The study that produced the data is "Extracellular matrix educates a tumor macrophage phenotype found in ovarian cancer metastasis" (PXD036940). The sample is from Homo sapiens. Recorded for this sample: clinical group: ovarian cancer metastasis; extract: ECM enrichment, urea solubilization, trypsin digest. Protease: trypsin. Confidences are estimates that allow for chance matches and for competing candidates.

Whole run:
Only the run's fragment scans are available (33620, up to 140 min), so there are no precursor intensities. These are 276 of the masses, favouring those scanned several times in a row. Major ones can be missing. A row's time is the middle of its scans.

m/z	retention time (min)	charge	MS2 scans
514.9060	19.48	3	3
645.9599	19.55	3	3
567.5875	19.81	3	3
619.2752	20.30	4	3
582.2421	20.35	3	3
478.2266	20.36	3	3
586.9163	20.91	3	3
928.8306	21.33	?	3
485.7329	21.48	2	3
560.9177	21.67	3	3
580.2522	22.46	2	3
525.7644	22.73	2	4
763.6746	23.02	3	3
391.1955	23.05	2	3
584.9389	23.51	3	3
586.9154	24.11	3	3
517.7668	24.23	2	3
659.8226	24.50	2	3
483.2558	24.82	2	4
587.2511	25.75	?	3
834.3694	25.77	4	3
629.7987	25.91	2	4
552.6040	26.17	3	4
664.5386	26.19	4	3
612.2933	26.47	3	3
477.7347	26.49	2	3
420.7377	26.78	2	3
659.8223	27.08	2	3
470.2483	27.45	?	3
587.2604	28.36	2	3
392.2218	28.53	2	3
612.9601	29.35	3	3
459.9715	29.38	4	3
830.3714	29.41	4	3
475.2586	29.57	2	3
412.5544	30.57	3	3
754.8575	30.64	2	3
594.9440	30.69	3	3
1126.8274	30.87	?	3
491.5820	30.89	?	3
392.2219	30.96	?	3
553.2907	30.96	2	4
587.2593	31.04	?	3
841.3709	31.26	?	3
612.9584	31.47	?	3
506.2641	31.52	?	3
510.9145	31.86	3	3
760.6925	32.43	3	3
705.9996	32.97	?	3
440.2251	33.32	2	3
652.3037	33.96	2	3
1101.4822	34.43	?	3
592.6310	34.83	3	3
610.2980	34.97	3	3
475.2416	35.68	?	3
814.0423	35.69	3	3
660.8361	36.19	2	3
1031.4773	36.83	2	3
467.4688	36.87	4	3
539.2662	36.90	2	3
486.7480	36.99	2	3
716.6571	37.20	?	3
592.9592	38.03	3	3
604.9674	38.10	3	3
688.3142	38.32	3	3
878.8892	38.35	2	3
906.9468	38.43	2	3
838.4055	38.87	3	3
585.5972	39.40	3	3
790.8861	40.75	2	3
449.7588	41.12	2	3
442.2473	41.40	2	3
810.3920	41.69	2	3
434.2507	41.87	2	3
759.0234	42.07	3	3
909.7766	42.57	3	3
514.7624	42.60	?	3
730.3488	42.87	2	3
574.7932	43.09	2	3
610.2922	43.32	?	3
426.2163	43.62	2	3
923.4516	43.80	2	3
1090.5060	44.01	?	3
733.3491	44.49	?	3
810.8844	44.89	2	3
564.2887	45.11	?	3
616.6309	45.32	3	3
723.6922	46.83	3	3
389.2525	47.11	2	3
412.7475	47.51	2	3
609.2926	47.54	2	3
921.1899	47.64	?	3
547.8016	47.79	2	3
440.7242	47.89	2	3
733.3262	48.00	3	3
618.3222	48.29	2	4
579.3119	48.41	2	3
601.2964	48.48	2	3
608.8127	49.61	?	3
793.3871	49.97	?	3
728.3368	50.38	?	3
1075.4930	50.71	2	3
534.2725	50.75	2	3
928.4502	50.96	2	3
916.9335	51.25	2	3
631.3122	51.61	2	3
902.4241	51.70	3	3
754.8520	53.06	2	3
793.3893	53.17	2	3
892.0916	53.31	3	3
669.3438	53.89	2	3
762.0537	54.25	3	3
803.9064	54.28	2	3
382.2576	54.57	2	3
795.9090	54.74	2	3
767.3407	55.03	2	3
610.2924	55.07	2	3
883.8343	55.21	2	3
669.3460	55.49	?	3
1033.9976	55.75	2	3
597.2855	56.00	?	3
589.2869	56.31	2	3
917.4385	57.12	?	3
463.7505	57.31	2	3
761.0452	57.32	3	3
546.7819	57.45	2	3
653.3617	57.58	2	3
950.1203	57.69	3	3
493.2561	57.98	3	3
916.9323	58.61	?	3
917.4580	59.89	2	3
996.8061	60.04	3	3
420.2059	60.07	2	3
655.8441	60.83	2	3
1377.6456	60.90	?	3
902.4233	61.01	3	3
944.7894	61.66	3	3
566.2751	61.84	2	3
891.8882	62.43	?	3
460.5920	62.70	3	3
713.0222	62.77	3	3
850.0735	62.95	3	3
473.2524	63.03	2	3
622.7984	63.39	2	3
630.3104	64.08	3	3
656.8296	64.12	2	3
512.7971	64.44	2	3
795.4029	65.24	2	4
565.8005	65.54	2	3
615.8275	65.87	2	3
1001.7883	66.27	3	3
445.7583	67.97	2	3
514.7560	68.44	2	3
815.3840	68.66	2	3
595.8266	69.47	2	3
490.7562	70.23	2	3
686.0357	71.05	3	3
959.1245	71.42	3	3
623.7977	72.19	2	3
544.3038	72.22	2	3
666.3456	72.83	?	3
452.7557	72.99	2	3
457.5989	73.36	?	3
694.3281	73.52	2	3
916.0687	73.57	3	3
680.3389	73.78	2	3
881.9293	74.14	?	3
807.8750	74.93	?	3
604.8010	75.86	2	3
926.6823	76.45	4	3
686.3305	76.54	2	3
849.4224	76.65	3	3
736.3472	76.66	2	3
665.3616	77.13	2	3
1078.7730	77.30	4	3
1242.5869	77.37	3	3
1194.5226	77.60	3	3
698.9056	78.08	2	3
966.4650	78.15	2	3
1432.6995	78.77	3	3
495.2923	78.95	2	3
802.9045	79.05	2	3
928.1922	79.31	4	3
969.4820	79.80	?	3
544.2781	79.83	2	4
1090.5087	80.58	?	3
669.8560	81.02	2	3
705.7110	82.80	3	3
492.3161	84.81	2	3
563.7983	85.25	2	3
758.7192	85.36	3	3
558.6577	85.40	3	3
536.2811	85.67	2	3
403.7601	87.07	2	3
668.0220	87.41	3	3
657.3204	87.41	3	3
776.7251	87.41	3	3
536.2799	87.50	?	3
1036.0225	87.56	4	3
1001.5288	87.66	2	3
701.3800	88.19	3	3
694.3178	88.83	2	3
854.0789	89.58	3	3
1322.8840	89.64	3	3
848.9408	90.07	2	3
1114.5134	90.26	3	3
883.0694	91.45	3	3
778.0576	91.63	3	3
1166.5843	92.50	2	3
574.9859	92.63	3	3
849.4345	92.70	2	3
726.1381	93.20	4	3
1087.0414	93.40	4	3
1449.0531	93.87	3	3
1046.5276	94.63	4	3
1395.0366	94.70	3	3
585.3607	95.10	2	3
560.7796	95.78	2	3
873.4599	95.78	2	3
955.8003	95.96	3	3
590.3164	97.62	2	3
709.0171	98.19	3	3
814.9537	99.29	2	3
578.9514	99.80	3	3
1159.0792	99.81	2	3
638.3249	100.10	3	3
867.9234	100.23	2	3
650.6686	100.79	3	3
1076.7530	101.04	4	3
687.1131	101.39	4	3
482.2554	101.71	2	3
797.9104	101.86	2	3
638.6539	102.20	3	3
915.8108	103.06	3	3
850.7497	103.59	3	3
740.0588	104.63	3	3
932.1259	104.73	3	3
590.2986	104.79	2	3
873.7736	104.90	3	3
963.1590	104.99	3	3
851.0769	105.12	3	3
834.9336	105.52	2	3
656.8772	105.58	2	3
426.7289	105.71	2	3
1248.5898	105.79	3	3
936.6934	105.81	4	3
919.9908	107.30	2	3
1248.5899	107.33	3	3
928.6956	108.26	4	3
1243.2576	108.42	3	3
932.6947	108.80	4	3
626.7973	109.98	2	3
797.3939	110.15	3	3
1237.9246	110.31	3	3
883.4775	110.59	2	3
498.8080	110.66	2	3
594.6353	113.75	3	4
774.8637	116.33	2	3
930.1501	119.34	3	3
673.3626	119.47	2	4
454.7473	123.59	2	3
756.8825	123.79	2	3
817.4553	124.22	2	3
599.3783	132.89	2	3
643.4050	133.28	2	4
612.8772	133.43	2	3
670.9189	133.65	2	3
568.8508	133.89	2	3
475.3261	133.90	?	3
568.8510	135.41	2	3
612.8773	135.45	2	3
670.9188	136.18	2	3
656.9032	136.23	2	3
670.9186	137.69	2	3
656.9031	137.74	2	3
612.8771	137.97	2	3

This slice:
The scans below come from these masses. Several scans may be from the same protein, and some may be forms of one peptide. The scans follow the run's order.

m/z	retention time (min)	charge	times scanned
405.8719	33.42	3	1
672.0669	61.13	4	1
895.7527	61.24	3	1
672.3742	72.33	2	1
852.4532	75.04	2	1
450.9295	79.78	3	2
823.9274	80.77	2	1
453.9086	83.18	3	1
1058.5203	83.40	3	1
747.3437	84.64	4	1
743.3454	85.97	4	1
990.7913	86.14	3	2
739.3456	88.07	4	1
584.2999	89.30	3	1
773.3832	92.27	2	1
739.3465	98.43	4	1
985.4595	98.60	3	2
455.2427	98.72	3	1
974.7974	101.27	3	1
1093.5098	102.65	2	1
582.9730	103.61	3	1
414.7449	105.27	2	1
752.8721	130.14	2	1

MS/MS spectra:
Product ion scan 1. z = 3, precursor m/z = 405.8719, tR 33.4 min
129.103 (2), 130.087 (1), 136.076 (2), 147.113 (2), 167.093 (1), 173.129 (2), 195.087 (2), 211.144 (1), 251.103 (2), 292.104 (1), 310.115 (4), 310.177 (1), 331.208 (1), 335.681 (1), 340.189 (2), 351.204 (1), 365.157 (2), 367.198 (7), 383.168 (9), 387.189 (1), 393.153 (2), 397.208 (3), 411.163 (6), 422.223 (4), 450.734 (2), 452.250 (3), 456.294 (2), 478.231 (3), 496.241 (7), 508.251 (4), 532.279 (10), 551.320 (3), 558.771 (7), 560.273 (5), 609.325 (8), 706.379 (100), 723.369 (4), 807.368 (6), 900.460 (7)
Identified fragments: y1-H2O at 129.10; y1-NH3 at 130.09; imm Y at 136.08; y1 at 147.11; GH-CO internal at 167.09; a2 at 173.13; GH internal at 195.09; PL internal at 211.14; DGH internal at 310.12; y2 at 310.18; PLE internal at 340.19; y3 at 367.20; PLEG internal at 397.21; TDGH internal at 411.16; y7^2+ at 422.22; y8^2+ at 450.73; y4-H2O at 478.23; y4 at 496.24; y9^2+ at 508.25; y10^2+ at 558.77; PLEGY internal at 560.27; y5 at 609.33; y6 at 706.38; y8 at 900.46
Suggested sequence: VTDGHPLEGYK, very high

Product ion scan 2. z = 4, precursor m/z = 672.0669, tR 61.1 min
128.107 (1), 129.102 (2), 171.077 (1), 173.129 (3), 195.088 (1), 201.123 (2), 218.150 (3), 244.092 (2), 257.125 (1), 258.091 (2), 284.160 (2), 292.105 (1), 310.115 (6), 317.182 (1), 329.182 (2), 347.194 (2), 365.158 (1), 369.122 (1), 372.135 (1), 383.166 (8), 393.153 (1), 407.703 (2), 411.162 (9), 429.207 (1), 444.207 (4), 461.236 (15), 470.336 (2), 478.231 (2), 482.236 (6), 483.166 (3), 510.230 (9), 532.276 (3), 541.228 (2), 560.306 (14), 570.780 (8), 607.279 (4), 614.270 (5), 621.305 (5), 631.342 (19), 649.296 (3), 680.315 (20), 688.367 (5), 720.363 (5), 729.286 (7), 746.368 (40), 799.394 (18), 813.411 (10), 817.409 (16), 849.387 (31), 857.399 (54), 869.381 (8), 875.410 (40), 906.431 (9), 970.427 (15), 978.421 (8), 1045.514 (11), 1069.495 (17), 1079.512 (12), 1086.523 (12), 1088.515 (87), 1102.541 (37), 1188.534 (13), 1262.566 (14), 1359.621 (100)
Identified fragments: y1-H2O at 129.10; a2 at 173.13; GH internal at 195.09; b2 at 201.12; y2 at 218.15; NE internal at 244.09; PC[Carbamidomethyl] internal at 258.09; DGH internal at 310.12; y3-H2O at 329.18; y3 at 347.19; PC[Carbamidomethyl]GG internal at 372.14; TDGH internal at 411.16; y8-H2O^2+ at 429.21; y4-NH3 at 444.21; y4 at 461.24; EGYK internal at 478.23; a5 at 482.24; b5 at 510.23; y5 at 560.31; b6 at 607.28; y6 at 631.34; y13^2+ at 680.32; PLEGYK internal at 688.37; b7 at 720.36; y7 at 746.37; b16^2+ at 849.39; y8-H2O at 857.40; y8 at 875.41; b9 at 906.43; y10 at 1045.51; b10 at 1069.50; y20-H2O^2+ at 1079.51; y20^2+ at 1088.52; y11 at 1102.54; y12 at 1262.57; y13 at 1359.62
Suggested sequence: VTDGHPLEGYKEPC[Carbamidomethyl]GGLEDAVNEAK, very high

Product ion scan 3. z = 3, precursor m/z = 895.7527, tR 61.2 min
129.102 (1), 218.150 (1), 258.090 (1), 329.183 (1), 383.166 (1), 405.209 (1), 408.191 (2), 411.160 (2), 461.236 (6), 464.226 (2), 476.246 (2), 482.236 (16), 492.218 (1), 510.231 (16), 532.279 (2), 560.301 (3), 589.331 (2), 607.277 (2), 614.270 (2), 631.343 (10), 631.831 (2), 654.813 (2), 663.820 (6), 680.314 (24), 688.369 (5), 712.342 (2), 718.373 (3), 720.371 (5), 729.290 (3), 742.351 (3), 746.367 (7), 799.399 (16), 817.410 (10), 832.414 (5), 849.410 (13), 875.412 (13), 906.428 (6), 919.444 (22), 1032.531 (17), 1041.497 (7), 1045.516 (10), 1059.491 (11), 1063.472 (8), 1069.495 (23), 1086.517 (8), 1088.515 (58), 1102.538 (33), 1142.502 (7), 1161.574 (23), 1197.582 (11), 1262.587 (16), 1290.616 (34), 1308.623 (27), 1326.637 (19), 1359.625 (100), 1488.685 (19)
The same neutral mass as scan 2, at another charge and at about the same time. The peaks in common include that scan's y6, y7, y8, y10, y11, y13, y13^2+ and y20^2+.
Identified fragments: y1-H2O at 129.10; y2 at 218.15; PC[Carbamidomethyl] internal at 258.09; y3-H2O at 329.18; TDGH internal at 411.16; y4 at 461.24; a5 at 482.24; b5-H2O at 492.22; b5 at 510.23; y5 at 560.30; b6 at 607.28; y6 at 631.34; b12-H2O^2+ at 654.81; b12^2+ at 663.82; y13^2+ at 680.31; PLEGYK internal at 688.37; b13^2+ at 712.34; b7 at 720.37; y7 at 746.37; b8 at 849.41; y8 at 875.41; b9 at 906.43; a10 at 1041.50; y10 at 1045.52; b20^2+ at 1063.47; b10 at 1069.50; y20^2+ at 1088.52; y11 at 1102.54; b11 at 1197.58; b12-H2O at 1308.62; b12 at 1326.64; y13 at 1359.63
Suggested sequence: VTDGHPLEGYKEPC[Carbamidomethyl]GGLEDAVNEAK, very high

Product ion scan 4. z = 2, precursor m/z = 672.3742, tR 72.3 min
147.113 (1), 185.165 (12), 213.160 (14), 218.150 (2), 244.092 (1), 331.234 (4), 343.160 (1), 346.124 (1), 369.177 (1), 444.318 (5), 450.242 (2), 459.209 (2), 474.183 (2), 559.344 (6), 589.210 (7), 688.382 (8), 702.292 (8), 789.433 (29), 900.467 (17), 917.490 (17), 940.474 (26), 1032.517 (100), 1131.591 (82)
Identified fragments: y1 at 147.11; a2 at 185.17; b2 at 213.16; y2 at 218.15; DQ internal at 244.09; y3 at 331.23; VDQ internal at 343.16; TED internal at 346.12; y4 at 444.32; y8-H2O^2+ at 450.24; TEDI internal at 459.21; DQTE internal at 474.18; y5 at 559.34; y6 at 688.38; y7 at 789.43; y8-NH3 at 900.47; y8 at 917.49; y9 at 1032.52; y10 at 1131.59
Suggested sequence: VLVDQTEDILAK, very high

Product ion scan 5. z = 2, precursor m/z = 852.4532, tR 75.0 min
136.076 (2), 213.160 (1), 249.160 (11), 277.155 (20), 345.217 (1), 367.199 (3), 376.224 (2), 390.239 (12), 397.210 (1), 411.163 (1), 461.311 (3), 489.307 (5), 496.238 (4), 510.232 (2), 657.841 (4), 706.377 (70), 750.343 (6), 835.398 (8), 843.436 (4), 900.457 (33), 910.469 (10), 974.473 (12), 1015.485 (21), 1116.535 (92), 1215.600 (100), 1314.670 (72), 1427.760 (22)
Relative to scan 1, the neutral mass is about 488.30 Da heavier. Shared peaks include that scan's y3, y4, y6 and y8.
Identified fragments: imm Y at 136.08; IV internal at 213.16; a2 at 249.16; b2 at 277.16; y3 at 367.20; b3 at 390.24; PLEG internal at 397.21; TDGH internal at 411.16; a4 at 461.31; b4 at 489.31; y4 at 496.24; y12^2+ at 657.84; y6 at 706.38; y7 at 843.44; y8 at 900.46; y9 at 1015.49; y10 at 1116.54; y11 at 1215.60; y12 at 1314.67; y13 at 1427.76
Suggested sequence: YLIVVTDGHPLEGYK, very high

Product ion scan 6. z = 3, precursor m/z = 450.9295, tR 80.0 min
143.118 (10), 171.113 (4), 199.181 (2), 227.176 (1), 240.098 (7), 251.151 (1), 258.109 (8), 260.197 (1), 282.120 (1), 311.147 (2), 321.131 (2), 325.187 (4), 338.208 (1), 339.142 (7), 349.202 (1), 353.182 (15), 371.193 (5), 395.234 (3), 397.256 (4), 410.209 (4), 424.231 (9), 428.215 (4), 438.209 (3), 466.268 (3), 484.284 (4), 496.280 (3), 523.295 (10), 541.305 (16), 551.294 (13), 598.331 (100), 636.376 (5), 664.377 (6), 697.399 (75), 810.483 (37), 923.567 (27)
Identified fragments: a2 at 143.12; b2 at 171.11; LL-CO internal at 199.18; LL internal at 227.18; EQ-H2O internal at 240.10; HL internal at 251.15; EQ internal at 258.11; y2 at 260.20; GSH internal at 282.12; GGSH internal at 339.14; y7^2+ at 349.20; LEQ-H2O internal at 353.18; LEQ internal at 371.19; y3 at 397.26; b4 at 428.22; y4 at 484.28; y6 at 598.33; b6-H2O at 636.38; y7 at 697.40; y9 at 923.57
Suggested sequence: GLEQLLVGGSHLK, very high

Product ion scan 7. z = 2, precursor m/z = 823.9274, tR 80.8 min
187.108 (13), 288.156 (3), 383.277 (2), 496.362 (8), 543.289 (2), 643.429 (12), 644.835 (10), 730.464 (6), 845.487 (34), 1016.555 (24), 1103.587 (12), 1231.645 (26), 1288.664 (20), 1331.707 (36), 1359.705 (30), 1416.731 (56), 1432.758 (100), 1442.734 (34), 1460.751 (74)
Identified fragments: y2 at 187.11; y3 at 288.16; b3 at 383.28; b4 at 496.36; b10-H2O^2+ at 543.29; b5 at 643.43; b12^2+ at 644.84; b6 at 730.46; b7 at 845.49; b9 at 1016.56; b10 at 1103.59; b11 at 1231.65; b12 at 1288.66; a13 at 1331.71; b13 at 1359.71; a14 at 1432.76; b14-H2O at 1442.73; b14 at 1460.75
Suggested sequence: RLLLFSDGNSQGATPA, very high

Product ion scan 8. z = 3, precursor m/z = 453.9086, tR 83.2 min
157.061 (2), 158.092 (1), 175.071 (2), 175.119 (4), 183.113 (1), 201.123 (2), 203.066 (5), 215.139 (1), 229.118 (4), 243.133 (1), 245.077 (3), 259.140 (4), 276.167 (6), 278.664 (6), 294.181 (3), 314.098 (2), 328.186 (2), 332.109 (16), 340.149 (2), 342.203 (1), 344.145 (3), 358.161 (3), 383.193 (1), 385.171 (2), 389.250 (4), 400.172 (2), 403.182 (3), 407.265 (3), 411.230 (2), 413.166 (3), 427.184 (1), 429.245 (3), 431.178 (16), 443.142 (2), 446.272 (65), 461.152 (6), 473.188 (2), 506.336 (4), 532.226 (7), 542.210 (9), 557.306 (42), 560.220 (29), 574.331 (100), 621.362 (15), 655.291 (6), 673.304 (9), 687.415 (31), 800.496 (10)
Identified fragments: y1-NH3 at 158.09; a2 at 175.07; y1 at 175.12; EV-CO internal at 201.12; b2 at 203.07; LT internal at 215.14; EV internal at 229.12; EI internal at 243.13; DE internal at 245.08; y2-NH3 at 259.14; y2 at 276.17; y5-H2O^2+ at 278.66; b3-H2O at 314.10; b3 at 332.11; EVE-H2O internal at 340.15; VEI internal at 342.20; DEV internal at 344.15; EVE internal at 358.16; y3 at 389.25; a4 at 403.18; b4-H2O at 413.17; y4-NH3 at 429.25; b4 at 431.18; y4 at 446.27; DEVE internal at 473.19; a5 at 532.23; b5-H2O at 542.21; y5-NH3 at 557.31; b5 at 560.22; y5 at 574.33; b6-H2O at 655.29; b6 at 673.30; y6 at 687.42; y7 at 800.50
Suggested sequence: SDEVEIIQGLTR, very high

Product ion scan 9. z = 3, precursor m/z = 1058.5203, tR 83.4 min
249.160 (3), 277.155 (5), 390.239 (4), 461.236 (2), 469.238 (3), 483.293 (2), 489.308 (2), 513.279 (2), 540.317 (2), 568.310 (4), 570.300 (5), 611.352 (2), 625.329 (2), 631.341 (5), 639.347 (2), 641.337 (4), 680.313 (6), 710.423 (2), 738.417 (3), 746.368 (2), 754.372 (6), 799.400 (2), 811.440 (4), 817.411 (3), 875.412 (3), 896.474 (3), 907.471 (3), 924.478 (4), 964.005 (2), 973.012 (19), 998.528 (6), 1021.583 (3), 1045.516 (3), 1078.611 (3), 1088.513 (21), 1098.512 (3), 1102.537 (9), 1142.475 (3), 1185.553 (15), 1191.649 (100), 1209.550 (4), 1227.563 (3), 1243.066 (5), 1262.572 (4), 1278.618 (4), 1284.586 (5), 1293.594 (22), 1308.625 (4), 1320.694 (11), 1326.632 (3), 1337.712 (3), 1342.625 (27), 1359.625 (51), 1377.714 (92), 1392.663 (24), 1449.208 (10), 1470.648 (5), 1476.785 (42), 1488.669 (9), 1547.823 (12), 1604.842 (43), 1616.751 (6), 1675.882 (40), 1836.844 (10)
Against scan 2, this peptide measures about 488.30 Da heavier. The peaks in common include scan 2's y7, y8, y10, y11, y12, y13, y13^2+ and y20^2+. Shifted by that mass: scan 2's b5 to 998.53 (b9 here).
Identified fragments: a2 at 249.16; b2 at 277.16; b3 at 390.24; y4 at 461.24; b4 at 489.31; y6 at 631.34; y13^2+ at 680.31; y7 at 746.37; y8 at 875.41; b9 at 998.53; y10 at 1045.52; y20^2+ at 1088.51; y11 at 1102.54; y22^2+ at 1185.55; y23^2+ at 1243.07; y12 at 1262.57; y24-H2O^2+ at 1284.59; y24^2+ at 1293.59; b12 at 1337.71; y13 at 1359.63; y26^2+ at 1392.66; y27^2+ at 1449.21; y14-H2O at 1470.65; y14 at 1488.67; y15 at 1616.75; y17 at 1836.84
Suggested sequence: YLIVVTDGHPLEGYKEPC[Carbamidomethyl]GGLEDAVNEAK, very high

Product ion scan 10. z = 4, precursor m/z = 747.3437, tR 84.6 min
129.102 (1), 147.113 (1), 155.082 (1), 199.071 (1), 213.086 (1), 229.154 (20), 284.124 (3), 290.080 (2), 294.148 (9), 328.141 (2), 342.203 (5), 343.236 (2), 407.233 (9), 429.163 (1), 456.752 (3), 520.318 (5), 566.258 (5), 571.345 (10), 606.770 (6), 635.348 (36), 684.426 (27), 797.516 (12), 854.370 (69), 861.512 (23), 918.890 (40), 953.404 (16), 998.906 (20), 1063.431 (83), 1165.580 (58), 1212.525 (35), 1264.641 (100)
Identified fragments: y1-H2O at 129.10; y1 at 147.11; b2 at 155.08; b3 at 284.12; EC[Carbamidomethyl] internal at 290.08; y2 at 294.15; ILD internal at 342.20; y3-CH4SO at 343.24; y3 at 407.23; y4 at 520.32; b6 at 566.26; y5-CH4SO at 571.35; b13^2+ at 606.77; y5 at 635.35; y6-CH4SO at 684.43; y7-CH4SO at 797.52; b18^2+ at 854.37; y7 at 861.51; b19^2+ at 918.89; b20^2+ at 998.91; b21^2+ at 1063.43; b13 at 1212.53
Suggested sequence: GPEGPQGPP[Oxidation]GHQGPP[Oxidation]GP[Oxidation]DEC[Carbamidomethyl]EILDIIM[Oxidation]K, very low; alternatively GPEGPQGPP[Oxidation]GHQGP[Oxidation]P[Oxidation]GPDEC[Carbamidomethyl]EILDIIM[Oxidation]K, very low
Localization is not certain.

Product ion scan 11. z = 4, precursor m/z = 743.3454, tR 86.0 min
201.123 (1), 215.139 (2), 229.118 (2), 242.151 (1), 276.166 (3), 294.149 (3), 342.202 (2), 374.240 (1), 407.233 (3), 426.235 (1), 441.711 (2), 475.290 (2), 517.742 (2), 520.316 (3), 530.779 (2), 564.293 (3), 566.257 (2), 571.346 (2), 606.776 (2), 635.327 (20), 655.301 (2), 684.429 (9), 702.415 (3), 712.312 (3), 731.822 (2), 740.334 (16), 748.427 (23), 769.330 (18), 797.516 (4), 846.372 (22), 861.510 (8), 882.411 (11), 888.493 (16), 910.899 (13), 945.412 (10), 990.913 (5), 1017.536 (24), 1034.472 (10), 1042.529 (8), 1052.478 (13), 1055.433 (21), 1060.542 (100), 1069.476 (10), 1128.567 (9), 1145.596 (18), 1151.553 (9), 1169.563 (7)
Identified fragments: y2 at 294.15; ILD internal at 342.20; y3 at 407.23; y4 at 520.32; b6 at 566.26; y5-CH4SO at 571.35; b13^2+ at 606.78; b14^2+ at 655.30; y6-CH4SO at 684.43; b16-NH3^2+ at 731.82; b16^2+ at 740.33; y6 at 748.43; y7-CH4SO at 797.52; b18^2+ at 846.37; y7 at 861.51; b19^2+ at 910.90; b20^2+ at 990.91; b21^2+ at 1055.43
Suggested sequence: GPEGPQGPP[Oxidation]GHQGPP[Oxidation]GPDEC[Carbamidomethyl]EILDIIM[Oxidation]K, very low

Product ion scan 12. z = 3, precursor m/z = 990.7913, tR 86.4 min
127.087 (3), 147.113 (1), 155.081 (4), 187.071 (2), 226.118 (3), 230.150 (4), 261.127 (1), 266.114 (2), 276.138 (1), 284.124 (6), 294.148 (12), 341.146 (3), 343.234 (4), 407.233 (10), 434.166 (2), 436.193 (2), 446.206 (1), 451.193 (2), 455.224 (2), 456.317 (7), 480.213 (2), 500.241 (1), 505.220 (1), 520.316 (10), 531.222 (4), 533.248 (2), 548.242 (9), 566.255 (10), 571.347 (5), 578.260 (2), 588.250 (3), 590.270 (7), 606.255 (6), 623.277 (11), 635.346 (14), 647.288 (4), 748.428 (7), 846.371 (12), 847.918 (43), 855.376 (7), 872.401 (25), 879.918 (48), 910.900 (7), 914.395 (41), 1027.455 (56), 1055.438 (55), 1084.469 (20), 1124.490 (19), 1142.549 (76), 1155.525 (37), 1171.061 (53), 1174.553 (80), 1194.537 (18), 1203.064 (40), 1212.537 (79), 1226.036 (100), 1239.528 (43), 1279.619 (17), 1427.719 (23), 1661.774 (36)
Identified fragments: a2 at 127.09; y1 at 147.11; b2 at 155.08; EG internal at 187.07; PQ internal at 226.12; y2-CH4SO at 230.15; IM[Oxidation] internal at 261.13; b3-H2O at 266.11; y2-H2O at 276.14; b3 at 284.12; y2 at 294.15; b4 at 341.15; y3-CH4SO at 343.23; y3 at 407.23; P[Oxidation]GHQ internal at 436.19; y4-CH4SO at 456.32; b11-H2O^2+ at 505.22; y4 at 520.32; PP[Oxidation]GHQ internal at 533.25; b6-H2O at 548.24; b6 at 566.26; y5-CH4SO at 571.35; b12^2+ at 578.26; PP[Oxidation]GHQG internal at 590.27; b7-NH3 at 606.26; b7 at 623.28; y5 at 635.35; y6 at 748.43; b18^2+ at 846.37; y15-CH4SO^2+ at 847.92; b10-H2O at 872.40; y15^2+ at 879.92; b19^2+ at 910.90; b11 at 1027.46; b21^2+ at 1055.44; y21-CH4SO^2+ at 1142.55; b12 at 1155.53; y22-CH4SO^2+ at 1171.06; y21^2+ at 1174.55; b13-H2O at 1194.54; y22^2+ at 1203.06; b13 at 1212.54; b24^2+ at 1226.04; y10 at 1279.62; y14 at 1661.77
Suggested sequence: GPEGPQGPP[Oxidation]GHQGPP[Oxidation]GPDEC[Carbamidomethyl]EILDIIM[Oxidation]K, moderate

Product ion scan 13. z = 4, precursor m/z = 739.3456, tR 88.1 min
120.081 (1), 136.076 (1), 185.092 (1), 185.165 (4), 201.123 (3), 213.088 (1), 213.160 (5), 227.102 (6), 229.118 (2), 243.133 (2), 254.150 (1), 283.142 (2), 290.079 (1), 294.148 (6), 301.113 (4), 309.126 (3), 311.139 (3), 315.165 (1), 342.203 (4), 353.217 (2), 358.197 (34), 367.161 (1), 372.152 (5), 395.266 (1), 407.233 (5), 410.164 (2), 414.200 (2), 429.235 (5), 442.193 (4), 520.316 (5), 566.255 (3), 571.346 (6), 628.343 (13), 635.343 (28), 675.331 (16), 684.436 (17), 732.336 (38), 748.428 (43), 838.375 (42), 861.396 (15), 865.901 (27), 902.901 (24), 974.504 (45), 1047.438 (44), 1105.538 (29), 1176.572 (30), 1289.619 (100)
Identified fragments: GPQ internal at 283.14; y2 at 294.15; ILD internal at 342.20; PGPD internal at 367.16; y3 at 407.23; y4 at 520.32; b6 at 566.26; y5-CH4SO at 571.35; y5 at 635.34; b16^2+ at 732.34; y6 at 748.43; b18^2+ at 838.38; b19^2+ at 902.90; b21^2+ at 1047.44
Suggested sequence: GPEGPQGPP[Oxidation]GHQGPPGPDEC[Carbamidomethyl]EILDIIM[Oxidation]K, very low; alternatively GPEGPQGPPGHQGPP[Oxidation]GPDEC[Carbamidomethyl]EILDIIM[Oxidation]K, very low
Localization is not certain.

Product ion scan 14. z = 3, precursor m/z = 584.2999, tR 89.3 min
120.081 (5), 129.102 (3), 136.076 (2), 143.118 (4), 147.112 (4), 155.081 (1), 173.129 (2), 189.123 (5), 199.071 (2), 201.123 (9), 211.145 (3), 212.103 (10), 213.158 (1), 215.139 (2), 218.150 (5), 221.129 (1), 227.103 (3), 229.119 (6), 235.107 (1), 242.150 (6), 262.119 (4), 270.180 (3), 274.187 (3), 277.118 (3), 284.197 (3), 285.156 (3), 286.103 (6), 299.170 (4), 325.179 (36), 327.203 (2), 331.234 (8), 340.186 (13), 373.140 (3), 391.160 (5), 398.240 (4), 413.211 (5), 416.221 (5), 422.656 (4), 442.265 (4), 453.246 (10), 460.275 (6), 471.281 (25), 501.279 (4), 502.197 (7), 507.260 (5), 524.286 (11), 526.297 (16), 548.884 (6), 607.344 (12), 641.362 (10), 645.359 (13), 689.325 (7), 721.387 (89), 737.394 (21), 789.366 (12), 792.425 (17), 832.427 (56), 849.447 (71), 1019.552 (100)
Identified fragments: imm F at 120.08; y1-H2O at 129.10; y1 at 147.11; a2 at 201.12; y2 at 218.15; b2 at 229.12; LQ internal at 242.15; NF internal at 262.12; FE internal at 277.12; IGL internal at 284.20; GLQ internal at 299.17; y3 at 331.23; NFE internal at 391.16; GLQN internal at 413.21; y7-H2O^2+ at 416.22; y4-H2O at 442.27; y4 at 460.28; y9-H2O^2+ at 501.28; y5 at 607.34; y6 at 721.39; b8 at 789.37; y7-NH3 at 832.43; y7 at 849.45; y9 at 1019.55
Suggested sequence: LDSSESIGLQNFEIAK, very high

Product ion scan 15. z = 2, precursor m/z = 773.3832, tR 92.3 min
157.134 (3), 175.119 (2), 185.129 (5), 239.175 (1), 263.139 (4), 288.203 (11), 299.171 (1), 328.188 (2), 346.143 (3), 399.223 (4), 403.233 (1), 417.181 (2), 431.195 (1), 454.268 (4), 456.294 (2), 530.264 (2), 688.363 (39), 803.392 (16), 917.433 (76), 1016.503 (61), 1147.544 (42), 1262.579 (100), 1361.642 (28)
Identified fragments: a2 at 157.13; y1 at 175.12; b2 at 185.13; y2 at 288.20; LVD internal at 328.19; VDM internal at 346.14; b4 at 399.22; y3 at 403.23; b5 at 530.26; y6 at 688.36; y7 at 803.39; y8 at 917.43; y9 at 1016.50; y10 at 1147.54; y11 at 1262.58; y12 at 1361.64
Suggested sequence: ALVDMVNDGVEDLR, very high

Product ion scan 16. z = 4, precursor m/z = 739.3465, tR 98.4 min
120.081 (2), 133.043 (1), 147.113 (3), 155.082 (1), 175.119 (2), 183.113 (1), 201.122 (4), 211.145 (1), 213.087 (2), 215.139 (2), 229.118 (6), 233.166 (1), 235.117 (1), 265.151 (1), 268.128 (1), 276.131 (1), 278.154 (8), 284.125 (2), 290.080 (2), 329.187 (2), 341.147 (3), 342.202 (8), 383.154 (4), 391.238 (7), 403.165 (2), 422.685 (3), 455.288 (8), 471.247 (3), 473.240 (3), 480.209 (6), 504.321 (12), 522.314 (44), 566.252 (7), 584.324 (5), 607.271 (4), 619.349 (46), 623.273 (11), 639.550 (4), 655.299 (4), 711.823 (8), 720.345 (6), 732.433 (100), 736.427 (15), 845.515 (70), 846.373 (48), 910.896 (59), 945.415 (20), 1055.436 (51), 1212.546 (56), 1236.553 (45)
Identified fragments: imm C(cam) at 133.04; y1 at 147.11; b2 at 155.08; LD-CO internal at 201.12; PD internal at 213.09; LD internal at 229.12; GPP[Oxidation] internal at 268.13; y2 at 278.15; b3 at 284.13; EC[Carbamidomethyl] internal at 290.08; b4 at 341.15; ILD internal at 342.20; P[Oxidation]GPD internal at 383.15; y3 at 391.24; C[Carbamidomethyl]EI internal at 403.17; ILDI internal at 455.29; EILD internal at 471.25; DIIM internal at 473.24; PP[Oxidation]GPD internal at 480.21; y4 at 504.32; b6 at 566.25; y5 at 619.35; b7 at 623.27; b14^2+ at 655.30; b15^2+ at 711.82; y6 at 732.43; y7 at 845.52; b18^2+ at 846.37; b19^2+ at 910.90; b21^2+ at 1055.44; b13 at 1212.55
Suggested sequence: GPEGPQGPP[Oxidation]GHQGPP[Oxidation]GPDEC[Carbamidomethyl]EILDIIMK, moderate

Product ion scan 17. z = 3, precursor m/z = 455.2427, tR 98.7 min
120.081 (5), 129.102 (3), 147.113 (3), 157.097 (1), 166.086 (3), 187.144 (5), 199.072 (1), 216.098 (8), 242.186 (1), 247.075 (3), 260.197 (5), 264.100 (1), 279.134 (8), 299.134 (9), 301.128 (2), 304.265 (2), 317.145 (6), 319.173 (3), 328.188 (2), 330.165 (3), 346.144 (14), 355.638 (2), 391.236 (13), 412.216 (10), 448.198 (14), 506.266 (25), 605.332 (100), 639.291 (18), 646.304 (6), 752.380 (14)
Identified fragments: y1-H2O at 129.10; y1 at 147.11; b2-NH3 at 199.07; b2 at 216.10; y2-H2O at 242.19; DM internal at 247.08; y2 at 260.20; b3-H2O at 299.13; b3 at 317.15; IVD internal at 328.19; TID internal at 330.17; VDM internal at 346.14; y3 at 391.24; b4-H2O at 412.22; y4 at 506.27; y5 at 605.33; b6 at 646.30
Suggested sequence: SQTIDTIVDMIK, very high

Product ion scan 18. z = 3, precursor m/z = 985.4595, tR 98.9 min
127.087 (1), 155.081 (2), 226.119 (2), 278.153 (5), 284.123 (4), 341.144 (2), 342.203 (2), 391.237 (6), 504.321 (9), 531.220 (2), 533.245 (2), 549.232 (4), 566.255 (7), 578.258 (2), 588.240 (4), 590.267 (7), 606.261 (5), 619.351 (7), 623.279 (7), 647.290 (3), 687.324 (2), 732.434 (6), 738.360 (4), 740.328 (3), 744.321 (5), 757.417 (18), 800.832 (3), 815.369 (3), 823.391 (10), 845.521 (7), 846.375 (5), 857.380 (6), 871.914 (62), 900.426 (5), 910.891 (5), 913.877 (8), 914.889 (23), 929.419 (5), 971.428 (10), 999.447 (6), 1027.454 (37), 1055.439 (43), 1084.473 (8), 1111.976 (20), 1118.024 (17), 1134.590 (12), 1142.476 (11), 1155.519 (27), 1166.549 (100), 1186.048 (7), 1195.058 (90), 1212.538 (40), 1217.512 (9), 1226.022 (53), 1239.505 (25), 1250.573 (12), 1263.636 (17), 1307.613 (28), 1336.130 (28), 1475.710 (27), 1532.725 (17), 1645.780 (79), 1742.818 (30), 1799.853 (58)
Identified fragments: a2 at 127.09; b2 at 155.08; PQ internal at 226.12; y2 at 278.15; b3 at 284.12; b4 at 341.14; ILD internal at 342.20; y3 at 391.24; y4 at 504.32; PP[Oxidation]GHQ internal at 533.25; b6-NH3 at 549.23; b6 at 566.26; b12^2+ at 578.26; PP[Oxidation]GHQG internal at 590.27; y5 at 619.35; b7 at 623.28; y6 at 732.43; y12^2+ at 738.36; b16^2+ at 740.33; b9-H2O at 815.37; y14^2+ at 823.39; y7 at 845.52; b18^2+ at 846.38; y15^2+ at 871.91; y16^2+ at 900.43; b19^2+ at 910.89; b11 at 1027.45; b21^2+ at 1055.44; b22^2+ at 1111.98; y20^2+ at 1118.02; y9 at 1134.59; b12 at 1155.52; y21^2+ at 1166.55; y22-H2O^2+ at 1186.05; y22^2+ at 1195.06; b13 at 1212.54; b24-NH3^2+ at 1217.51; b24^2+ at 1226.02; y23-NH3^2+ at 1250.57; y10 at 1263.64; y24^2+ at 1307.61; y25^2+ at 1336.13; y12 at 1475.71; y13 at 1532.73; y14 at 1645.78; y15 at 1742.82; y16 at 1799.85
Suggested sequence: GPEGPQGPP[Oxidation]GHQGPP[Oxidation]GPDEC[Carbamidomethyl]EILDIIMK, moderate

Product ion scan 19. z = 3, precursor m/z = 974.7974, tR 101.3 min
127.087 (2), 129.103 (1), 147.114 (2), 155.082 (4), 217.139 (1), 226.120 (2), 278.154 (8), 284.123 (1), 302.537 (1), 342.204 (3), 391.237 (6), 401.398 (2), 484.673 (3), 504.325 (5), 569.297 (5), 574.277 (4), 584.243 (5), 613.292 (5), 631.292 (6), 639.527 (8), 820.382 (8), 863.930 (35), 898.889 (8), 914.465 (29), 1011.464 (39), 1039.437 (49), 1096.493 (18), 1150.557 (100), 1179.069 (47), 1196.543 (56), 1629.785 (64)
Identified fragments: a2 at 127.09; y1-H2O at 129.10; y1 at 147.11; b2 at 155.08; PQ internal at 226.12; y2 at 278.15; b3 at 284.12; ILD internal at 342.20; y3 at 391.24; y4 at 504.33; PPGHQG internal at 574.28; y15^2+ at 863.93; b11 at 1011.46; b21^2+ at 1039.44; y21^2+ at 1150.56; y22^2+ at 1179.07; b13 at 1196.54; y14 at 1629.79
Suggested sequence: GPEGPQGPPGHQGPPGPDEC[Carbamidomethyl]EILDIIMK, high

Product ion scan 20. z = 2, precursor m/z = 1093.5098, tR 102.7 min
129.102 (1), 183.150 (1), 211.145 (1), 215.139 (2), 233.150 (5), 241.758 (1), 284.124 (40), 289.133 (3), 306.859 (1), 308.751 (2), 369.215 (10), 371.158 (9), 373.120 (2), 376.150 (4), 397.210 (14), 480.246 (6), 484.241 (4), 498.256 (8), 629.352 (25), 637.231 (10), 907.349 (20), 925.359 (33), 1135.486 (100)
Identified fragments: PI-CO internal at 183.15; PI internal at 211.15; y2-H2O at 215.14; y2 at 233.15; PAD internal at 284.12; b2 at 289.13; SPAD internal at 371.16; C[Carbamidomethyl]PD internal at 373.12; PDY internal at 376.15; PADI internal at 397.21; PADIT internal at 498.26; y6 at 629.35; PDYTC[Carbamidomethyl] internal at 637.23; b7-H2O at 907.35; b7 at 925.36; b9 at 1135.49
Suggested sequence: KC[Carbamidomethyl]PDYTC[Carbamidomethyl]PITFSSPADITI, high

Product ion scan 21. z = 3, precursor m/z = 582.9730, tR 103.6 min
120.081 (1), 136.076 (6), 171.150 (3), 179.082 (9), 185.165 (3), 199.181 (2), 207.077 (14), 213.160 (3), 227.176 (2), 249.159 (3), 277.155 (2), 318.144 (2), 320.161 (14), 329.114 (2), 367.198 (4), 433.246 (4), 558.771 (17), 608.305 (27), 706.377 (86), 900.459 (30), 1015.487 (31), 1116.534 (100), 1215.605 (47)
Relative to scan 5, the neutral mass is about 43.01 Da heavier. Shared peaks include that scan's y3, y6, y8, y9, y10 and y11. Moved by the same mass: scan 5's b2 to 320.16, b3 to 433.25.
Identified fragments: imm Y at 136.08; a1 at 179.08; IV-CO internal at 185.17; LI-CO internal at 199.18; b1 at 207.08; IV internal at 213.16; LI internal at 227.18; b2 at 320.16; y3 at 367.20; b3 at 433.25; y10^2+ at 558.77; y11^2+ at 608.31; y6 at 706.38; y8 at 900.46; y9 at 1015.49; y10 at 1116.53; y11 at 1215.61
Suggested sequence: [Carbamyl]-YLIVVTDGHPLEGYK, moderate

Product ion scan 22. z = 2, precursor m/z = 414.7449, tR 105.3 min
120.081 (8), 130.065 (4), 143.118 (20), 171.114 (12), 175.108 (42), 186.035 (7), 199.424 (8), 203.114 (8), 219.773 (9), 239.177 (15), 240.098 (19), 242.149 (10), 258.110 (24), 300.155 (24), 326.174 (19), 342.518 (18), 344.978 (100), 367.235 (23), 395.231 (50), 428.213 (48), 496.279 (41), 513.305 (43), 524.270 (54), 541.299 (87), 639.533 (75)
Compared with scan 6, this peptide measures about 522.29 Da lighter. Recurring here: scan 6's b2 and b4. Shifted by that mass: scan 6's y7 to 175.11 (y2 here).
Identified fragments: a2 at 143.12; b2 at 171.11; y2 at 175.11; b3 at 300.16; b4 at 428.21; a5 at 513.31; b5-NH3 at 524.27; b5 at 541.30
Suggested sequence: GLEQLLVG, very high

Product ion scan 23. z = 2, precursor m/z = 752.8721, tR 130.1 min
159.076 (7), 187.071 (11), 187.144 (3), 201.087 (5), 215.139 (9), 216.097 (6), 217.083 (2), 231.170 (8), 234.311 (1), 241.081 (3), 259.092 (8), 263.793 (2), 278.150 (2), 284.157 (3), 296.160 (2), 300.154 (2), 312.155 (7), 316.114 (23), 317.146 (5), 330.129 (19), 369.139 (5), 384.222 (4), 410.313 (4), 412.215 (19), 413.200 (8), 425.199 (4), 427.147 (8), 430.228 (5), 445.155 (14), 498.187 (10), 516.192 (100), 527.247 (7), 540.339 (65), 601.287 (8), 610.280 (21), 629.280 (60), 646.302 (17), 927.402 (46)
Identified fragments: a2 at 159.08; b2 at 187.07; TI-CO internal at 187.14; AE internal at 201.09; TI internal at 215.14; SQ internal at 216.10; DT internal at 217.08; y2 at 231.17; EE-H2O internal at 241.08; EE internal at 259.09; b3 at 316.11; SQT internal at 317.15; AEE internal at 330.13; b4-H2O at 427.15; ISQT internal at 430.23; b4 at 445.16; b5-H2O at 498.19; b5 at 516.19; a6 at 601.29; b6 at 629.28; b9-H2O at 927.40
Suggested sequence: DAEEAISQTIDTIV, high

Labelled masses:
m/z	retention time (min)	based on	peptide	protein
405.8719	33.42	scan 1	VTDGHPLEGYK	COL6A1
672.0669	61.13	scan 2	VTDGHPLEGYKEPC[Carbamidomethyl]GGLEDAVNEAK	COL6A1
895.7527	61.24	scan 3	VTDGHPLEGYKEPC[Carbamidomethyl]GGLEDAVNEAK	COL6A1
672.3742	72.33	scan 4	VLVDQTEDILAK	HADH
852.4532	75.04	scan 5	YLIVVTDGHPLEGYK	COL6A1
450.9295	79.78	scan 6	GLEQLLVGGSHLK	COL6A1
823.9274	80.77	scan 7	RLLLFSDGNSQGATPA	COL6A1
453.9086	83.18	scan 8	SDEVEIIQGLTR	COL6A1
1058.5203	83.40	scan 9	YLIVVTDGHPLEGYKEPC[Carbamidomethyl]GGLEDAVNEAK	COL6A1
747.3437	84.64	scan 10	GPEGPQGPP[Oxidation]GHQGPP[Oxidation]GP[Oxidation]DEC[Carbamidomethyl]EILDIIM[Oxidation]K (only a guess)	COL6A1, if the peptide is right
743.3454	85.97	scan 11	GPEGPQGPP[Oxidation]GHQGPP[Oxidation]GPDEC[Carbamidomethyl]EILDIIM[Oxidation]K (only a guess)	COL6A1, if the peptide is right
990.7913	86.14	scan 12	GPEGPQGPP[Oxidation]GHQGPP[Oxidation]GPDEC[Carbamidomethyl]EILDIIM[Oxidation]K (uncertain)	COL6A1, if the peptide is right
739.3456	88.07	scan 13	GPEGPQGPP[Oxidation]GHQGPPGPDEC[Carbamidomethyl]EILDIIM[Oxidation]K (only a guess)	COL6A1, if the peptide is right
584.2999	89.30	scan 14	LDSSESIGLQNFEIAK	COL6A1
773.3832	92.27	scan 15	ALVDMVNDGVEDLR	GSTP1
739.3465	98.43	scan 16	GPEGPQGPP[Oxidation]GHQGPP[Oxidation]GPDEC[Carbamidomethyl]EILDIIMK (uncertain)	COL6A1, if the peptide is right
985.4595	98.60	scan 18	GPEGPQGPP[Oxidation]GHQGPP[Oxidation]GPDEC[Carbamidomethyl]EILDIIMK (uncertain)	COL6A1, if the peptide is right
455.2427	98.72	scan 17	SQTIDTIVDMIK	COL6A1
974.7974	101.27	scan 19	GPEGPQGPPGHQGPPGPDEC[Carbamidomethyl]EILDIIMK	COL6A1
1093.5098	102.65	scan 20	KC[Carbamidomethyl]PDYTC[Carbamidomethyl]PITFSSPADITI	COL6A1
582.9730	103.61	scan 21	[Carbamyl]-YLIVVTDGHPLEGYK (uncertain)	COL6A1, if the peptide is right
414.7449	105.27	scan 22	GLEQLLVG	COL6A1
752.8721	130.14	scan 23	DAEEAISQTIDTIV	COL6A1

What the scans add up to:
- Scans 1, 2, 3, 5, 6, 7, 8, 9, 14, 17, 19, 20, 22 and 23: 13 peptides of Collagen alpha-1(VI) chain (COL6A1, P12109). These scans cover residues 94-105, 136-148, 152-180, 223-240, 575-602, 620-635, 814-832 and 938-953 of its 1028 residues. Scans 10, 11, 12, 13, 16, 18 and 21 may belong here too.